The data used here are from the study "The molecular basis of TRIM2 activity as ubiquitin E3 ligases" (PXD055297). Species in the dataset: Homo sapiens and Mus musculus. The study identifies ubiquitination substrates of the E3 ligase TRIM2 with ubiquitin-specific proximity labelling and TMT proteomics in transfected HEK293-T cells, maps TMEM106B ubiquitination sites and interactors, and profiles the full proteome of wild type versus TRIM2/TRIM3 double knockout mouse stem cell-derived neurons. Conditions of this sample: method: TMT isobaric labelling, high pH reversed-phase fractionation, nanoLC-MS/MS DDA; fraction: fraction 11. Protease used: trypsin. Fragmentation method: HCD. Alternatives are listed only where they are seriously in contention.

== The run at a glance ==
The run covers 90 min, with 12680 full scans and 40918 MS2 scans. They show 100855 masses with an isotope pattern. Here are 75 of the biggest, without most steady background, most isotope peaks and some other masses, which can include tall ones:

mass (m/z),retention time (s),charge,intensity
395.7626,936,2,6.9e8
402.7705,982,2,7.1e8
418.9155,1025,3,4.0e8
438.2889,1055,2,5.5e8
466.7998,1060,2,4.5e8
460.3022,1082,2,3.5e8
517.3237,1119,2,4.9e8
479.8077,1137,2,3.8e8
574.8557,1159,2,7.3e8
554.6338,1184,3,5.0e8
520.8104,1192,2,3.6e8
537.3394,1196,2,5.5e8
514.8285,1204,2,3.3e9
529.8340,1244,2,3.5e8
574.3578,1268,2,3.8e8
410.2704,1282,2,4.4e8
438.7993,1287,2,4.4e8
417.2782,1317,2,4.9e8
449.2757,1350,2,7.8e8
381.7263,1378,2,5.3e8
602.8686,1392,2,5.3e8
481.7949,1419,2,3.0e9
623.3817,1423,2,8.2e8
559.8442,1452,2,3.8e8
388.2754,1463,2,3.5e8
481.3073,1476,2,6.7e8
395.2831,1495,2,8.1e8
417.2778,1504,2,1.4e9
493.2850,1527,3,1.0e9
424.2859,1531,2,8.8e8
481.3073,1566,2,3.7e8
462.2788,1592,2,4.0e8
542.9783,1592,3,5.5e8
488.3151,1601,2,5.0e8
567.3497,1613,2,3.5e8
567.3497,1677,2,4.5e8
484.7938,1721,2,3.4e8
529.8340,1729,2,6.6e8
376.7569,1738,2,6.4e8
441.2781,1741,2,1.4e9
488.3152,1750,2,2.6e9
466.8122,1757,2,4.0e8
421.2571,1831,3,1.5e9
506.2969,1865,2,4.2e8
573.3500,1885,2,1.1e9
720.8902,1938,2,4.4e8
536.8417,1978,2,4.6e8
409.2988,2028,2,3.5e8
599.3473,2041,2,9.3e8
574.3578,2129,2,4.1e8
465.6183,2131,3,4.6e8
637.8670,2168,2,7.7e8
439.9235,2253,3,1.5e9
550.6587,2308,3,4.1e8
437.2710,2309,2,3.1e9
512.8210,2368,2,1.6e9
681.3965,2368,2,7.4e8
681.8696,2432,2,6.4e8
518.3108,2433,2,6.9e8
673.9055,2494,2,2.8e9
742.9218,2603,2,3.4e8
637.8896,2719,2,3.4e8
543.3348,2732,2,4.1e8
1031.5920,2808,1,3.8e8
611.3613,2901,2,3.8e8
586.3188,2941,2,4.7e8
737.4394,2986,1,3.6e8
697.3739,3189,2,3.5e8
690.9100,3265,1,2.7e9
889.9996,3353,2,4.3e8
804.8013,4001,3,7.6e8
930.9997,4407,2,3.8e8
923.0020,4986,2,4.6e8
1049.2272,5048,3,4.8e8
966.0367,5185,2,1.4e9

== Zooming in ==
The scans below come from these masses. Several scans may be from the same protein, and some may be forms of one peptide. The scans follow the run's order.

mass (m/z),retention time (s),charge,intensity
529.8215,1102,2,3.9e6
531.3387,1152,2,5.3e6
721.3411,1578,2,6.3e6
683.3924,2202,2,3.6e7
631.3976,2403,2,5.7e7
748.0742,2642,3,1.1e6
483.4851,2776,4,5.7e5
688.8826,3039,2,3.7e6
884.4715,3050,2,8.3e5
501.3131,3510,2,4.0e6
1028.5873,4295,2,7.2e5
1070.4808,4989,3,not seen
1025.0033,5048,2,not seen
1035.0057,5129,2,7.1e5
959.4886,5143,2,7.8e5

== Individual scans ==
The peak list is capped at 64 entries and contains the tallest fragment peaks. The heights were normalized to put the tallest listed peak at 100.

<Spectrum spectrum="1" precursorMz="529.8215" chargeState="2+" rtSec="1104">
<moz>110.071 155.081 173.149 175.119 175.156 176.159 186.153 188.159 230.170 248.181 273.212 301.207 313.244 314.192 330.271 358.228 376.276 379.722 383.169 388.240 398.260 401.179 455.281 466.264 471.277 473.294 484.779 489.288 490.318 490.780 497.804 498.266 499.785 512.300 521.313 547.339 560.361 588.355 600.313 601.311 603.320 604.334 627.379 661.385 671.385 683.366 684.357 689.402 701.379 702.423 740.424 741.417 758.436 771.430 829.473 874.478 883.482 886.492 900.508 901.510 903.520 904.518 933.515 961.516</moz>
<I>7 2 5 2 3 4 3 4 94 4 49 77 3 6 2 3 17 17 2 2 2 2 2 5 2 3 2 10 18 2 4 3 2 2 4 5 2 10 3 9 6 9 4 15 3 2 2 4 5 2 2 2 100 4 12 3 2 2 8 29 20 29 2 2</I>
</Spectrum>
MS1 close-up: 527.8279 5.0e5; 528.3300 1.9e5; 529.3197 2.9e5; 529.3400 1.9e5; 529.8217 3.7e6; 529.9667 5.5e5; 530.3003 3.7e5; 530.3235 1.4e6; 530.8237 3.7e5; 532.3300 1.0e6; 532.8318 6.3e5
Potential peptides:
* [+229.1629]-APGGGNK[+229.1629]	secure
Protein: Nucleophosmin (Npm1, Q61937)
Fragment ions: 155.081 int(PG) | 230.170 whole tag | 273.212 a(1)+ | 301.207 b(1)+ | 376.276 y(1)+ | 379.722 y(6)++ | 383.169 int(PGGGN) | 398.260 b(2)+ | 455.281 b(3)+ | 473.294 y(2)-NH3+ | 490.318 y(2)+ | 512.300 b(4)+ | 521.313 precursor-NH3++ | 547.339 y(3)+ | 661.385 y(5)+ | 683.366 b(6)+ | 741.417 y(6)-NH3+ | 758.436 y(6)+

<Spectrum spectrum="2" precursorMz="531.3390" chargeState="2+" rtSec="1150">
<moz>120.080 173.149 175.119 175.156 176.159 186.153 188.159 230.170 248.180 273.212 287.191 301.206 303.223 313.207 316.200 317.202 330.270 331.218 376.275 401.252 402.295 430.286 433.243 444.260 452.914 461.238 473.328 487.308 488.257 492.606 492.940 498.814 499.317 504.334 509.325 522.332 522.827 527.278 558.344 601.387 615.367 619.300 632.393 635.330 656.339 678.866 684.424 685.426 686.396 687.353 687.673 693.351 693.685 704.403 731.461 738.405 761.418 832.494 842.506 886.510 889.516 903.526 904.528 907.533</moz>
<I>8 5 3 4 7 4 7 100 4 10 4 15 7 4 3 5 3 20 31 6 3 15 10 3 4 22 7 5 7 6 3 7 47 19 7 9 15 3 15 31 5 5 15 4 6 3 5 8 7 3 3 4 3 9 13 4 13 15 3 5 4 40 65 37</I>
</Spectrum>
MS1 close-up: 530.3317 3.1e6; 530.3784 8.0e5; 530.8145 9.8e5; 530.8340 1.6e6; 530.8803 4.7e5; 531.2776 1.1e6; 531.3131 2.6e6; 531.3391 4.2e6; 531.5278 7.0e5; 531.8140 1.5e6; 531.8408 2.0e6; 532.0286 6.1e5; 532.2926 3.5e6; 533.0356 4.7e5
Potential peptides:
* [+229.1629]-SLGAGAK[+229.1629]	probable
Protein: Nucleophosmin (Npm1, Q61937)
Fragment ions: 230.170 whole tag | 317.202 b(1)+ | 376.275 y(1)+ | 402.295 a(2)+ | 430.286 b(2)+ | 487.308 b(3)+ | 504.334 y(3)+ | 522.332 precursor-H2O++ | 522.827 precursor-NH3++ | 558.344 b(4)+ | 615.367 b(5)+ | 632.393 y(5)+ | 686.396 b(6)+

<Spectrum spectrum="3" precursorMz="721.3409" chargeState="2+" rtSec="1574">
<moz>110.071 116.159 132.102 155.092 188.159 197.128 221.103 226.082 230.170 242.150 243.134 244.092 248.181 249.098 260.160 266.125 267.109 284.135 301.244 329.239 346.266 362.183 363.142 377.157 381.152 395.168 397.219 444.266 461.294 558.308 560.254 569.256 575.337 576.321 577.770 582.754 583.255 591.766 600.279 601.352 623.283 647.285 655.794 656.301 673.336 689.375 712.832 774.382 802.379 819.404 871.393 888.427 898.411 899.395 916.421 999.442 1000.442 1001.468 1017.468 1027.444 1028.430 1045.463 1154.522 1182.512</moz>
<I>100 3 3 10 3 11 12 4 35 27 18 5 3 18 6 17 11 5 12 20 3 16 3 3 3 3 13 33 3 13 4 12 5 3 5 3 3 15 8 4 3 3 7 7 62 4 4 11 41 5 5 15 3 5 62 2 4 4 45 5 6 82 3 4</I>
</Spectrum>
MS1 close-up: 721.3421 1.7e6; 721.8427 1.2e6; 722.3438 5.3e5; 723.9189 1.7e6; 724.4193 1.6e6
Potential peptides:
* [+229.1629]-VDNDENEHQL	secure
Protein: Nucleophosmin (Npm1, Q61937)
Fragment ions: 110.071 H immonium | 132.102 y(1)+ | 226.082 int(EN-H2O) | 230.170 whole tag | 242.150 y(2)-H2O+ | 243.134 y(2)-NH3+ | 244.092 int(EN) | 249.098 int(EH-H2O) | 260.160 y(2)+ | 266.125 int(HQ) | 267.109 int(EH) | 301.244 a(1)+ | 329.239 b(1)+ | 363.142 int(NEH-H2O) | 377.157 int(EHQ-H2O) | 381.152 int(NEH) | 395.168 int(EHQ) | 397.219 y(3)+ | 444.266 b(2)+ | 558.308 b(3)+ | 582.754 b(8)-H2O++ | 583.255 b(8)-NH3++ | 591.766 b(8)++ | 623.283 y(5)-NH3+ | 647.285 b(9)-NH3++ | 655.794 b(9)++ | 656.301 b(9)++ isotope | 673.336 b(4)+ | 712.832 precursor-NH3++ | 774.382 a(5)+ | 802.379 b(5)+ | 888.427 a(6)+ | 898.411 b(6)-H2O+ | 899.395 b(6)-NH3+ | 916.421 b(6)+ | 1017.468 a(7)+ | 1027.444 b(7)-H2O+ | 1028.430 b(7)-NH3+ | 1045.463 b(7)+ | 1154.522 a(8)+ | 1182.512 b(8)+

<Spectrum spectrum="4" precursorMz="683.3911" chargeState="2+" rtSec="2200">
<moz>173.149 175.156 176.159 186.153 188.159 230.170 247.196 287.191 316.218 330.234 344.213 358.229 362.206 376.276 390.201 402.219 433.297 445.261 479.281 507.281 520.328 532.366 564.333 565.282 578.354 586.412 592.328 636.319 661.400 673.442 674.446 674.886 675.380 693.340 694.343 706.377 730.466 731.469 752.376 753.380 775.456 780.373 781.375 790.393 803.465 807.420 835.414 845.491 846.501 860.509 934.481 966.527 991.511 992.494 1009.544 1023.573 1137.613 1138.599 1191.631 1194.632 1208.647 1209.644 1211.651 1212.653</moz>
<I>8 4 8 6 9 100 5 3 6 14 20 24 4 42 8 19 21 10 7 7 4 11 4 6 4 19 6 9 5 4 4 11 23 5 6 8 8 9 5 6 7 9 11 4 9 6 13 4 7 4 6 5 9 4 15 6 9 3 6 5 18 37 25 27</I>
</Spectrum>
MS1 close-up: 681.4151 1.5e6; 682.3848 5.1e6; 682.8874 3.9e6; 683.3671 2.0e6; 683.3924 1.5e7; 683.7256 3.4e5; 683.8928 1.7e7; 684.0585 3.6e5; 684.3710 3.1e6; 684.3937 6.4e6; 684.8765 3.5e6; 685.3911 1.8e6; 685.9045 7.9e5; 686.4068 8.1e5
Potential peptides:
* [+229.1629]-NYEGSPIK[+229.1629]	secure
Protein: Nucleophosmin (Npm1, Q61937)
Fragment ions: 230.170 whole tag | 316.218 a(1)+ | 344.213 b(1)+ | 376.276 y(1)+ | 479.281 a(2)+ | 507.281 b(2)+ | 586.412 y(3)+ | 636.319 b(3)+ | 673.442 y(4)+ | 693.340 b(4)+ | 730.466 y(5)+ | 752.376 a(5)+ | 780.373 b(5)+

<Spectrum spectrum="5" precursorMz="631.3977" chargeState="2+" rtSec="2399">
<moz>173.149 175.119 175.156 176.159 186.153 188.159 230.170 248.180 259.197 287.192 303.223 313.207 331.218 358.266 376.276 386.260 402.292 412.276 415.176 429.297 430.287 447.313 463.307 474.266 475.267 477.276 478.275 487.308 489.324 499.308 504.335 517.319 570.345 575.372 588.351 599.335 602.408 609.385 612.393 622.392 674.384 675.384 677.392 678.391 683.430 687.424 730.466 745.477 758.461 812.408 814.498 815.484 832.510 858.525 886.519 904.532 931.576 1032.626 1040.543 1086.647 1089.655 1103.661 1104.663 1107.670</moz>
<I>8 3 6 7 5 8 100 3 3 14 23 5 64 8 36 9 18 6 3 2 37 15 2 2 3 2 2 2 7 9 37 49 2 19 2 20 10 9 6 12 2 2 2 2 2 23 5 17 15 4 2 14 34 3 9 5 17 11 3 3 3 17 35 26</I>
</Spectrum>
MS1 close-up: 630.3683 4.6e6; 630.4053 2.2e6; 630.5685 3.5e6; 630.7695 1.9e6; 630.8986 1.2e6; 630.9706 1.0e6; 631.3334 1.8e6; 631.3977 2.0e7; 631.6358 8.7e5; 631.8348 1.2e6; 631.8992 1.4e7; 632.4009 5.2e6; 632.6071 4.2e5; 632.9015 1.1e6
Against scan 2, this peptide measures about 200.12 Da heavier. Recurring here: scan 2's y(1)+ and y(3)+. Moved by the same mass: that scan's b(1)+ to 517.319 (b(3)+ here), b(3)+ to 687.424 (b(5)+ here), b(4)+ to 758.461 (b(6)+ here), b(5)+ to 815.484 (b(7)+ here), b(6)+ to 886.519 (b(8)+ here).
Potential peptides:
* [+229.1629]-TVSLGAGAK[+229.1629]	secure
Protein: Nucleophosmin (Npm1, Q61937)
Fragment ions: 230.170 whole tag | 303.223 a(1)+ | 331.218 b(1)+ | 358.266 y(1)-H2O+ | 376.276 y(1)+ | 402.292 a(2)+ | 412.276 b(2)-H2O+ | 430.287 b(2)+ | 447.313 y(2)+ | 487.308 y(3)-NH3+ | 489.324 a(3)+ | 499.308 b(3)-H2O+ | 504.335 y(3)+ | 517.319 b(3)+ | 575.372 y(4)+ | 612.393 b(4)-H2O+ | 622.392 precursor-H2O++ | 687.424 b(5)+ | 730.466 a(6)+ | 745.477 y(6)+ | 758.461 b(6)+ | 814.498 y(7)-H2O+ | 815.484 b(7)+ | 832.510 y(7)+ | 858.525 a(8)+ | 886.519 b(8)+ | 931.576 y(8)+

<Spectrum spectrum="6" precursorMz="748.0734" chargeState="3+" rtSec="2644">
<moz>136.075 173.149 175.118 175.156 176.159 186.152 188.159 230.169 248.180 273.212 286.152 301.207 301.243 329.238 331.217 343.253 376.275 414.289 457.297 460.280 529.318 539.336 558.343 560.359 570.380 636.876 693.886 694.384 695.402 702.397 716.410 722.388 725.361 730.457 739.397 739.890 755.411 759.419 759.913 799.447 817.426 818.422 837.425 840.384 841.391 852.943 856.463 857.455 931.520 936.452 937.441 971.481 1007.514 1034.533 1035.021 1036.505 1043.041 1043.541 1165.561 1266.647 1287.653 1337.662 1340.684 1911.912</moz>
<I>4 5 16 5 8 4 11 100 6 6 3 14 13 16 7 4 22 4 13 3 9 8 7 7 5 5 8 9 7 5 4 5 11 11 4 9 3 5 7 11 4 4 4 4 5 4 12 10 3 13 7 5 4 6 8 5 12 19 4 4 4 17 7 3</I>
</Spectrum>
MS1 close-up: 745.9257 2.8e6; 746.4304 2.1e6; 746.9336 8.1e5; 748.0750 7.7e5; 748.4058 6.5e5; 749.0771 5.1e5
Potential peptides:
* [+229.1629]-VQINDK[+229.1629]DDTSEYK[+229.1629]	probable
Protein: Son of sevenless homolog 1 (Sos1, Q62245)
Fragment ions: 136.075 Y immonium | 230.169 whole tag | 301.243 a(1)+ | 329.238 b(1)+ | 376.275 y(1)+ | 457.297 b(2)+ | 539.336 y(2)+ | 570.380 b(3)+ | 693.886 b(8)++ | 694.384 b(8)++ isotope | 722.388 y(8)++ | 755.411 y(4)+ | 799.447 b(5)+ | 856.463 y(5)+ | 971.481 y(6)+

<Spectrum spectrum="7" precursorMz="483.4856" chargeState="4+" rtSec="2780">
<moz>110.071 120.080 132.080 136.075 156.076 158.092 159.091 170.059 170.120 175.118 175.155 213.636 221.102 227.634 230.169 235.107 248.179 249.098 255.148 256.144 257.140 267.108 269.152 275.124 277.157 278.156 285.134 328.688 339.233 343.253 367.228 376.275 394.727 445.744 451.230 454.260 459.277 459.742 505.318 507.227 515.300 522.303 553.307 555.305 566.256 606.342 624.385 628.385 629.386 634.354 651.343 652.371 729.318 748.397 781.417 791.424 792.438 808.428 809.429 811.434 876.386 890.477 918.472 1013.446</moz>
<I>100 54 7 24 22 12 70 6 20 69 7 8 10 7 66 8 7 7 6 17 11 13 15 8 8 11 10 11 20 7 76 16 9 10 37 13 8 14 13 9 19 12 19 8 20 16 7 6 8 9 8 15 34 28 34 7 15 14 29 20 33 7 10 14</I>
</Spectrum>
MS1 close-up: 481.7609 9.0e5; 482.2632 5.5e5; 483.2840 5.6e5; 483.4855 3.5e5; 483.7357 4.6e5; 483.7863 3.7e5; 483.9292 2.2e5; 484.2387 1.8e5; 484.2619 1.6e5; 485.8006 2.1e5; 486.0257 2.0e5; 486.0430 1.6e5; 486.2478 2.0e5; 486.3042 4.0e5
Potential peptides:
* [+229.1629]-HWVEHHFYDFER	secure
Protein: Son of sevenless homolog 1 (Sos1, Q62245) (or a close relative)
Fragment ions: 110.071 H immonium | 120.080 F immonium | 136.075 Y immonium | 158.092 y(1)-NH3+ | 159.091 W immonium | 175.118 y(1)+ | 230.169 whole tag | 249.098 int(EH-H2O) | 257.140 int(HF-CO) | 267.108 int(EH) | 275.124 int(HH) | 277.157 b(2)++ | 285.134 int(HF) | 339.233 a(1)+ | 367.228 b(1)+ | 451.230 y(3)+ | 459.742 b(5)++ | 507.227 y(7)++ | 553.307 b(2)+ | 566.256 y(4)+ | 624.385 a(3)+ | 652.371 b(3)+ | 729.318 y(5)+ | 781.417 b(4)+ | 876.386 y(6)+ | 890.477 a(5)+ | 918.472 b(5)+ | 1013.446 y(7)+

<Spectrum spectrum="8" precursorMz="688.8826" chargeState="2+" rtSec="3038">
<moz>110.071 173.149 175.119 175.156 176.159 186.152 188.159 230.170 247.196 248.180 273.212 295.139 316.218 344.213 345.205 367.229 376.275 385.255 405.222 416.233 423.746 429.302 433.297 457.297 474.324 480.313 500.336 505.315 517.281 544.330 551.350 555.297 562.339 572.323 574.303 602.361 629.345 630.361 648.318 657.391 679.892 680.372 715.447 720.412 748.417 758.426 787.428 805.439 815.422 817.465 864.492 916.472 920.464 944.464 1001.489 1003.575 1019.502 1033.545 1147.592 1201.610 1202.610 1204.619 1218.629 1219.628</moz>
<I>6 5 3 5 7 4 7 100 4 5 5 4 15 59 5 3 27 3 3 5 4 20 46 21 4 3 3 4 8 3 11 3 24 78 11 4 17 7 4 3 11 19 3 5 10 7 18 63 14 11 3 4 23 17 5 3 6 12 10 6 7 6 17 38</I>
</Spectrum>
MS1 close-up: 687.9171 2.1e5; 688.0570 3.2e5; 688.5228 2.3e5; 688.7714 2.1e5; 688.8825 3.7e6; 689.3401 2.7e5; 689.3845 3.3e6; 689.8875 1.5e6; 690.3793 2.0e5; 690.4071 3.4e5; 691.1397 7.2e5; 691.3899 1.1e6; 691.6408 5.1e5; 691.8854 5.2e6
Potential peptides:
* [+229.1629]-NIDGWEGK[+229.1629]	secure
Protein: Son of sevenless homolog 1 (Sos1, Q62245) (or a close relative)
Fragment ions: 230.170 whole tag | 316.218 a(1)+ | 344.213 b(1)+ | 376.275 y(1)+ | 429.302 a(2)+ | 433.297 y(2)+ | 457.297 b(2)+ | 517.281 y(7)++ | 544.330 a(3)+ | 555.297 b(3)-NH3+ | 562.339 y(3)+ | 572.323 b(3)+ | 629.345 b(4)+ | 680.372 precursor-NH3++ | 748.417 y(4)+ | 787.428 y(5)-H2O+ | 805.439 y(5)+ | 815.422 b(5)+ | 916.472 a(6)+ | 920.464 y(6)+ | 944.464 b(6)+ | 1001.489 b(7)+ | 1033.545 y(7)+

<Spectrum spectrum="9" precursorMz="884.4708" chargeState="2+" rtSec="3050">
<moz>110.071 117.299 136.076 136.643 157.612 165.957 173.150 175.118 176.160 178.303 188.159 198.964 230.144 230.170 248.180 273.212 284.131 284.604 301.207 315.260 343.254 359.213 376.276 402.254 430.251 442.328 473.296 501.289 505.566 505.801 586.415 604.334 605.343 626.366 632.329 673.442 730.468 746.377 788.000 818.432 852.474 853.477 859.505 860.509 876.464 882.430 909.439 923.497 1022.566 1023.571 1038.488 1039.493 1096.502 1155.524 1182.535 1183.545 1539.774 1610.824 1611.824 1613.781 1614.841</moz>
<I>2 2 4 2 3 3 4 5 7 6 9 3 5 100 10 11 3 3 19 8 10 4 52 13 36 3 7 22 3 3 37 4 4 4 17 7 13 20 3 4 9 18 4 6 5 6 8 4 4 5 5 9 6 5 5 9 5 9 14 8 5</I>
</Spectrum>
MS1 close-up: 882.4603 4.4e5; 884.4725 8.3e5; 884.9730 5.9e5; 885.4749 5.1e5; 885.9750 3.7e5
Compared with scan 4, the neutral mass is about 402.16 Da heavier. The peaks in common include that scan's y(1)+, y(3)+, y(4)+ and y(5)+. Shifted by that mass: scan 4's b(1)+ to 746.377 (b(5)+ here), b(2)+ to 909.439 (b(6)+ here), b(3)+ to 1038.488 (b(7)+ here), b(5)+ to 1182.535 (b(9)+ here).
Potential peptides:
* [+229.1629]-AEAMNYEGSPIK[+229.1629]	secure
Protein: Nucleophosmin (Npm1, Q61937)
Fragment ions: 136.076 Y immonium | 230.170 whole tag | 273.212 a(1)+ | 301.207 b(1)+ | 376.276 y(1)+ | 402.254 a(2)+ | 430.251 b(2)+ | 473.296 a(3)+ | 501.289 b(3)+ | 586.415 y(3)+ | 604.334 a(4)+ | 632.329 b(4)+ | 673.442 y(4)+ | 730.468 y(5)+ | 746.377 b(5)+ | 859.505 y(6)+ | 909.439 b(6)+ | 1022.566 y(7)+ | 1038.488 b(7)+ | 1182.535 b(9)+

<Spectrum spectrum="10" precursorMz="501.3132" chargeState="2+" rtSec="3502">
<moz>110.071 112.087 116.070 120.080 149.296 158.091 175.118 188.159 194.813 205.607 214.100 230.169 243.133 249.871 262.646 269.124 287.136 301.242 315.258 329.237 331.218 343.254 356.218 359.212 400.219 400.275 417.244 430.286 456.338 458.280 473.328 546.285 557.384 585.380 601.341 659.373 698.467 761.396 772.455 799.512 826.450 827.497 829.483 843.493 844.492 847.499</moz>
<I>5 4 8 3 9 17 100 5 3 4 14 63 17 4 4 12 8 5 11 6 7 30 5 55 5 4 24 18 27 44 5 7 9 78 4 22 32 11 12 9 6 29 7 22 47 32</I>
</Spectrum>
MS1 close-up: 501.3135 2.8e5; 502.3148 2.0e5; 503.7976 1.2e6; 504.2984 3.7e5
Potential peptides: not identified

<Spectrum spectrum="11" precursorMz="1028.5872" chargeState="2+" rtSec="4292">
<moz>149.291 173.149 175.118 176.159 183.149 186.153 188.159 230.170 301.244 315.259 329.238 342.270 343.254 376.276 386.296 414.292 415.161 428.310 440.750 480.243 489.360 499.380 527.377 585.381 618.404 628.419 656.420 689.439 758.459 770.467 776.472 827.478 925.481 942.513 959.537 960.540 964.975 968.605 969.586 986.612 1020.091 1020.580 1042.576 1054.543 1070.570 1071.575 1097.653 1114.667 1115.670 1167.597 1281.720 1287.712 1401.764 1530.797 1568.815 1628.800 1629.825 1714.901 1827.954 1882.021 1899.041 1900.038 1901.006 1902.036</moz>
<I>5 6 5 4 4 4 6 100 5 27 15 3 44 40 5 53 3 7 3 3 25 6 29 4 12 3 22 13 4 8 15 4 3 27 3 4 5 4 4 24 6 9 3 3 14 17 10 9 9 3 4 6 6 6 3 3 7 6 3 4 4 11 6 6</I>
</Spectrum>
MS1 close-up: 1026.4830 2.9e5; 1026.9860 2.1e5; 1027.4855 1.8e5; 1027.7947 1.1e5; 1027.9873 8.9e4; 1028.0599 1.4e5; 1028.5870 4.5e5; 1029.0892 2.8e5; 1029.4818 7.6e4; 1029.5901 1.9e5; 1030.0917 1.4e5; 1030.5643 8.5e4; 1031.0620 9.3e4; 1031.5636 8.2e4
Potential peptides:
* [+229.1629]-IAIENGDQPLSAELK[+229.1629]	secure
Protein: Son of sevenless homolog 1 (Sos1, Q62245)
Fragment ions: 230.170 whole tag | 315.259 a(1)+ | 343.254 b(1)+ | 376.276 y(1)+ | 386.296 a(2)+ | 414.292 b(2)+ | 415.161 int(NGDQ) | 489.360 y(2)+ | 499.380 a(3)+ | 527.377 b(3)+ | 618.404 y(3)+ | 656.420 b(4)+ | 689.439 y(4)+ | 758.459 y(5)-H2O+ | 770.467 b(5)+ | 776.472 y(5)+ | 827.478 b(6)+ | 925.481 b(7)-NH3+ | 942.513 b(7)+ | 968.605 y(7)-H2O+ | 969.586 y(7)-NH3+ | 986.612 y(7)+ | 1042.576 a(8)+ | 1070.570 b(8)+ | 1071.575 b(8)+ isotope | 1114.667 y(8)+ | 1115.670 y(8)+ isotope

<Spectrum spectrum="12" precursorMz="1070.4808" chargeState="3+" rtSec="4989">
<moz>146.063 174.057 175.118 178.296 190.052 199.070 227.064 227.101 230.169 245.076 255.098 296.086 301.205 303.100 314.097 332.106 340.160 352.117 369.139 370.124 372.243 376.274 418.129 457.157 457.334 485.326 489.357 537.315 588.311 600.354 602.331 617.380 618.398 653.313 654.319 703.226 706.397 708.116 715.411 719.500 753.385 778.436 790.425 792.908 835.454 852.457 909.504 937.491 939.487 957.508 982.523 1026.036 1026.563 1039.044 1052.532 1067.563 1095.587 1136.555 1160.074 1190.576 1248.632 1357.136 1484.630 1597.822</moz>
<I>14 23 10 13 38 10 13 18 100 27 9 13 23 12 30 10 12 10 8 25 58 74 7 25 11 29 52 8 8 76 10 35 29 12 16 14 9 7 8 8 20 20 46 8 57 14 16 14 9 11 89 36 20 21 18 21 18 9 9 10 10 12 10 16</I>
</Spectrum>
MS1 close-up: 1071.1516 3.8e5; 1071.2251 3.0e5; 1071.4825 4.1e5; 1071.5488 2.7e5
Potential peptides:
* [+42.0106]-MEDSM[+15.9949]DM[+15.9949]NMSPLRPQNYLFGC[+57.0215]ELK[+229.1629]	uncertain
* [+42.0106]-MEDSM[+15.9949]DMNM[+15.9949]SPLRPQNYLFGC[+57.0215]ELK[+229.1629]	outside chance
* [+42.0106]-MEDSMDM[+15.9949]NM[+15.9949]SPLRPQNYLFGC[+57.0215]ELK[+229.1629]	outside chance
Protein: a variant or close relative of Nucleophosmin (Npm1, Q61937)
Fragment ions (top candidate): 146.063 a(1)+ | 174.057 b(1)+ | 230.169 whole tag | 303.100 b(2)+ | 314.097 int(EDS-H2O) | 332.106 int(EDS) | 340.160 int(PQN) | 376.274 y(1)+ | 418.129 b(3)+ | 489.357 y(2)+ | 618.398 y(3)+ | 706.397 int(PLRPQN) | 778.436 y(4)+ | 790.425 y(11)-H2O++ | 835.454 y(5)+ | 982.523 y(6)+ | 1026.036 y(15)++ | 1095.587 y(7)+ | 1597.822 y(11)+

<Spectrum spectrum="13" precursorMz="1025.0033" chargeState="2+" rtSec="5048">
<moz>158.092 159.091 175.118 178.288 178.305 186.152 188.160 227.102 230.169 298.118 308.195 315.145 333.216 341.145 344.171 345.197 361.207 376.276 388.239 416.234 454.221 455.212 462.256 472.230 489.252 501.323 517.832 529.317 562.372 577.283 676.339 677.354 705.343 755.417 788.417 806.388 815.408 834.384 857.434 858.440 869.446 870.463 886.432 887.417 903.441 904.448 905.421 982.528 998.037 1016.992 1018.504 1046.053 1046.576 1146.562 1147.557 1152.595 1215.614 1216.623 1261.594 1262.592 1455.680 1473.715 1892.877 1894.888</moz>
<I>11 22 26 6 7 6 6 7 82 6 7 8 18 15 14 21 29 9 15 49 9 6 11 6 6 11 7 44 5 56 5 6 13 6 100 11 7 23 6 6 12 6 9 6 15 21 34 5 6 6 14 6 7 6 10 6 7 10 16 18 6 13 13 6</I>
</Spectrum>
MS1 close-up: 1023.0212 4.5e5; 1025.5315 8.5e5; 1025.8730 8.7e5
Potential peptides:
* [+229.1629]-MTDQEAIQDLWQWR	secure
Protein: Nucleophosmin (Npm1, Q61937)
Fragment ions: 158.092 y(1)-NH3+ | 159.091 W immonium | 175.118 y(1)+ | 230.169 whole tag | 315.145 int(WQ) | 333.216 a(1)+ | 344.171 y(2)-NH3+ | 361.207 b(1)+ | 462.256 b(2)+ | 472.230 y(3)-NH3+ | 489.252 y(3)+ | 577.283 b(3)+ | 705.343 b(4)+ | 788.417 y(5)+ | 806.388 a(5)+ | 834.384 b(5)+ | 887.417 b(6)-H2O+ | 903.441 y(6)+ | 905.421 b(6)+ | 1018.504 b(7)+ | 1146.562 b(8)+ | 1215.614 y(9)+ | 1216.623 y(9)+ isotope | 1261.594 b(9)+ | 1262.592 b(9)+ isotope

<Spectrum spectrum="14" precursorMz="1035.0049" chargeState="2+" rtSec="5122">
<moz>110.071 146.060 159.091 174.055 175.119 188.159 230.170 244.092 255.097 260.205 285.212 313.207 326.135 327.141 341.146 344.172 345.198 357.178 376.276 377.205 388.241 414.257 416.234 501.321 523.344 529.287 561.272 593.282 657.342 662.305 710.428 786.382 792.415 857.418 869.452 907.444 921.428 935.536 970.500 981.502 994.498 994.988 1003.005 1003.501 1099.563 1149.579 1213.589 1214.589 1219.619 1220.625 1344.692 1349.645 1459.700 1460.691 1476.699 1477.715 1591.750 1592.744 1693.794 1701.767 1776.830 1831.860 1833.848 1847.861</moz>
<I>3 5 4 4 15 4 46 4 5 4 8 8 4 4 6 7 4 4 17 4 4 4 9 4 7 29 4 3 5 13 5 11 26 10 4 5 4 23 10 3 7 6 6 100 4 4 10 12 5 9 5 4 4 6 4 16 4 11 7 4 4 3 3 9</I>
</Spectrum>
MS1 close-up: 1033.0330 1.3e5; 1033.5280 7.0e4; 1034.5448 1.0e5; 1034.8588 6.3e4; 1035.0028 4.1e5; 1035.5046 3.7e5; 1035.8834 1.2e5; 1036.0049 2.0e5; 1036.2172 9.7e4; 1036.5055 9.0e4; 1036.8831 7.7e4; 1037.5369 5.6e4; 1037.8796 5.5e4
Potential peptides:
* [+229.1629]-M[+15.9949]TDQEAIQDLW[+3.9949]QWR	favoured
* [+229.1629]-M[+15.9949]TDQEAIQDLWQW[+3.9949]R	outside chance
Protein: Nucleophosmin (Npm1, Q61937)
Fragment ions (top candidate): 159.091 W immonium | 175.119 y(1)+ | 230.170 whole tag | 344.172 y(2)-NH3+ | 377.205 b(1)+ | 414.257 b(2)-CH4SO+ | 593.282 b(3)+ | 657.342 b(4)-CH4SO+ | 662.305 y(4)-NH3+ | 786.382 b(5)-CH4SO+ | 792.415 y(5)+ | 857.418 b(6)-CH4SO+ | 907.444 y(6)+ | 970.500 b(7)-CH4SO+ | 1003.005 precursor-CH4SO++ | 1213.589 b(9)-CH4SO+ | 1214.589 b(9)-CH4SO+ isotope | 1219.619 y(9)+ | 1459.700 y(11)-NH3+ | 1460.691 y(11)-NH3+ isotope | 1591.750 y(12)+

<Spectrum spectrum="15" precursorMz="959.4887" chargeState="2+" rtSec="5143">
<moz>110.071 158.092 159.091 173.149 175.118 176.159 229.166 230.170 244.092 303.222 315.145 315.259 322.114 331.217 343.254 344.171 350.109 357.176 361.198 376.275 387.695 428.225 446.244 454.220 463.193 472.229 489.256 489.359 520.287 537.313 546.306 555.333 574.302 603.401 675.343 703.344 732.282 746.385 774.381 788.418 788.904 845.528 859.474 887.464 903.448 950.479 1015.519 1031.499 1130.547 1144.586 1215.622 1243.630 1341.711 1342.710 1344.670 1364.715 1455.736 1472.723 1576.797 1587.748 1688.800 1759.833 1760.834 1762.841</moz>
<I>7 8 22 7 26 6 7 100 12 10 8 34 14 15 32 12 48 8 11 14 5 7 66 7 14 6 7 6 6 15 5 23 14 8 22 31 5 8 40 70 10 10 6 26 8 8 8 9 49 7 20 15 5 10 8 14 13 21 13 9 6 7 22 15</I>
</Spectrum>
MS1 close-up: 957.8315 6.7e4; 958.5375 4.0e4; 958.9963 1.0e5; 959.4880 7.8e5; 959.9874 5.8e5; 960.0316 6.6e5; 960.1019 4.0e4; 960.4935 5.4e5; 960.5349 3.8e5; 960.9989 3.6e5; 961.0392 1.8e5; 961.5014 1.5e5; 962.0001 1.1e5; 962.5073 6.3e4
Against scan 13, the neutral mass is about 131.03 Da lighter. The peaks in common include scan 13's y(1)+, y(3)+, y(5)+, y(6)+ and y(9)+. Shifted by that mass: scan 13's b(2)+ to 331.217 (b(1)+ here), b(3)+ to 446.244 (b(2)+ here), b(4)+ to 574.302 (b(3)+ here), b(5)+ to 703.344 (b(4)+ here), b(6)+ to 774.381 (b(5)+ here).
Potential peptides:
* [+229.1629]-TDQEAIQDLWQWR	secure
Protein: Nucleophosmin (Npm1, Q61937)
Fragment ions: 158.092 y(1)-NH3+ | 159.091 W immonium | 175.118 y(1)+ | 230.170 whole tag | 244.092 int(DQ) | 303.222 a(1)+ | 315.145 int(WQ) | 331.217 b(1)+ | 344.171 y(2)-NH3+ | 357.176 int(IQD) | 361.198 y(2)+ | 428.225 int(LWQ) | 446.244 b(2)+ | 472.229 y(3)-NH3+ | 489.256 y(3)+ | 546.306 a(3)+ | 574.302 b(3)+ | 703.344 b(4)+ | 746.385 a(5)+ | 774.381 b(5)+ | 788.418 y(5)+ | 859.474 a(6)+ | 887.464 b(6)+ | 903.448 y(6)+ | 950.479 precursor-H2O++ | 1015.519 b(7)+ | 1031.499 y(7)+ | 1130.547 b(8)+ | 1144.586 y(8)+ | 1215.622 y(9)+ | 1243.630 b(9)+ | 1344.670 y(10)+ | 1472.723 y(11)+ | 1587.748 y(12)+

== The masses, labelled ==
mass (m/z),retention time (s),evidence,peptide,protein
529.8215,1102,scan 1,[+229.1629]-APGGGNK[+229.1629],Npm1
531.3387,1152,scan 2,[+229.1629]-SLGAGAK[+229.1629],Npm1
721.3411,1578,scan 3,[+229.1629]-VDNDENEHQL,Npm1
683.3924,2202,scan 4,[+229.1629]-NYEGSPIK[+229.1629],Npm1
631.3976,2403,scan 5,[+229.1629]-TVSLGAGAK[+229.1629],Npm1
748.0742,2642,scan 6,[+229.1629]-VQINDK[+229.1629]DDTSEYK[+229.1629],Sos1
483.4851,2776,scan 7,[+229.1629]-HWVEHHFYDFER,Sos1 (or a close relative)
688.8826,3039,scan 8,[+229.1629]-NIDGWEGK[+229.1629],Sos1 (or a close relative)
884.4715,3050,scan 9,[+229.1629]-AEAMNYEGSPIK[+229.1629],Npm1
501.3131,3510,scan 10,unlabelled,-
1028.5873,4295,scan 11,[+229.1629]-IAIENGDQPLSAELK[+229.1629],Sos1
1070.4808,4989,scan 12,[+42.0106]-MEDSM[+15.9949]DM[+15.9949]NMSPLRPQNYLFGC[+57.0215]ELK[+229.1629] (site uncertain),a variant or close relative of Npm1
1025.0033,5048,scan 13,[+229.1629]-MTDQEAIQDLWQWR,Npm1
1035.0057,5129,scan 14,[+229.1629]-M[+15.9949]TDQEAIQDLW[+3.9949]QWR (site uncertain),Npm1
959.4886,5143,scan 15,[+229.1629]-TDQEAIQDLWQWR,Npm1

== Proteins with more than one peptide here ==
- Scans 1, 2, 3, 4, 5, 9, 12, 13, 14 and 15: 9 peptides of Nucleophosmin (Npm1, Q61937) or of its close relatives.
- Scans 6, 7, 8 and 11: 4 peptides of Son of sevenless homolog 1 (Sos1, Q62245). These scans cover residues 428-435, 499-511, 661-675 and 695-706 of its 1319 residues. 2 of the peptides could also come from a close relative.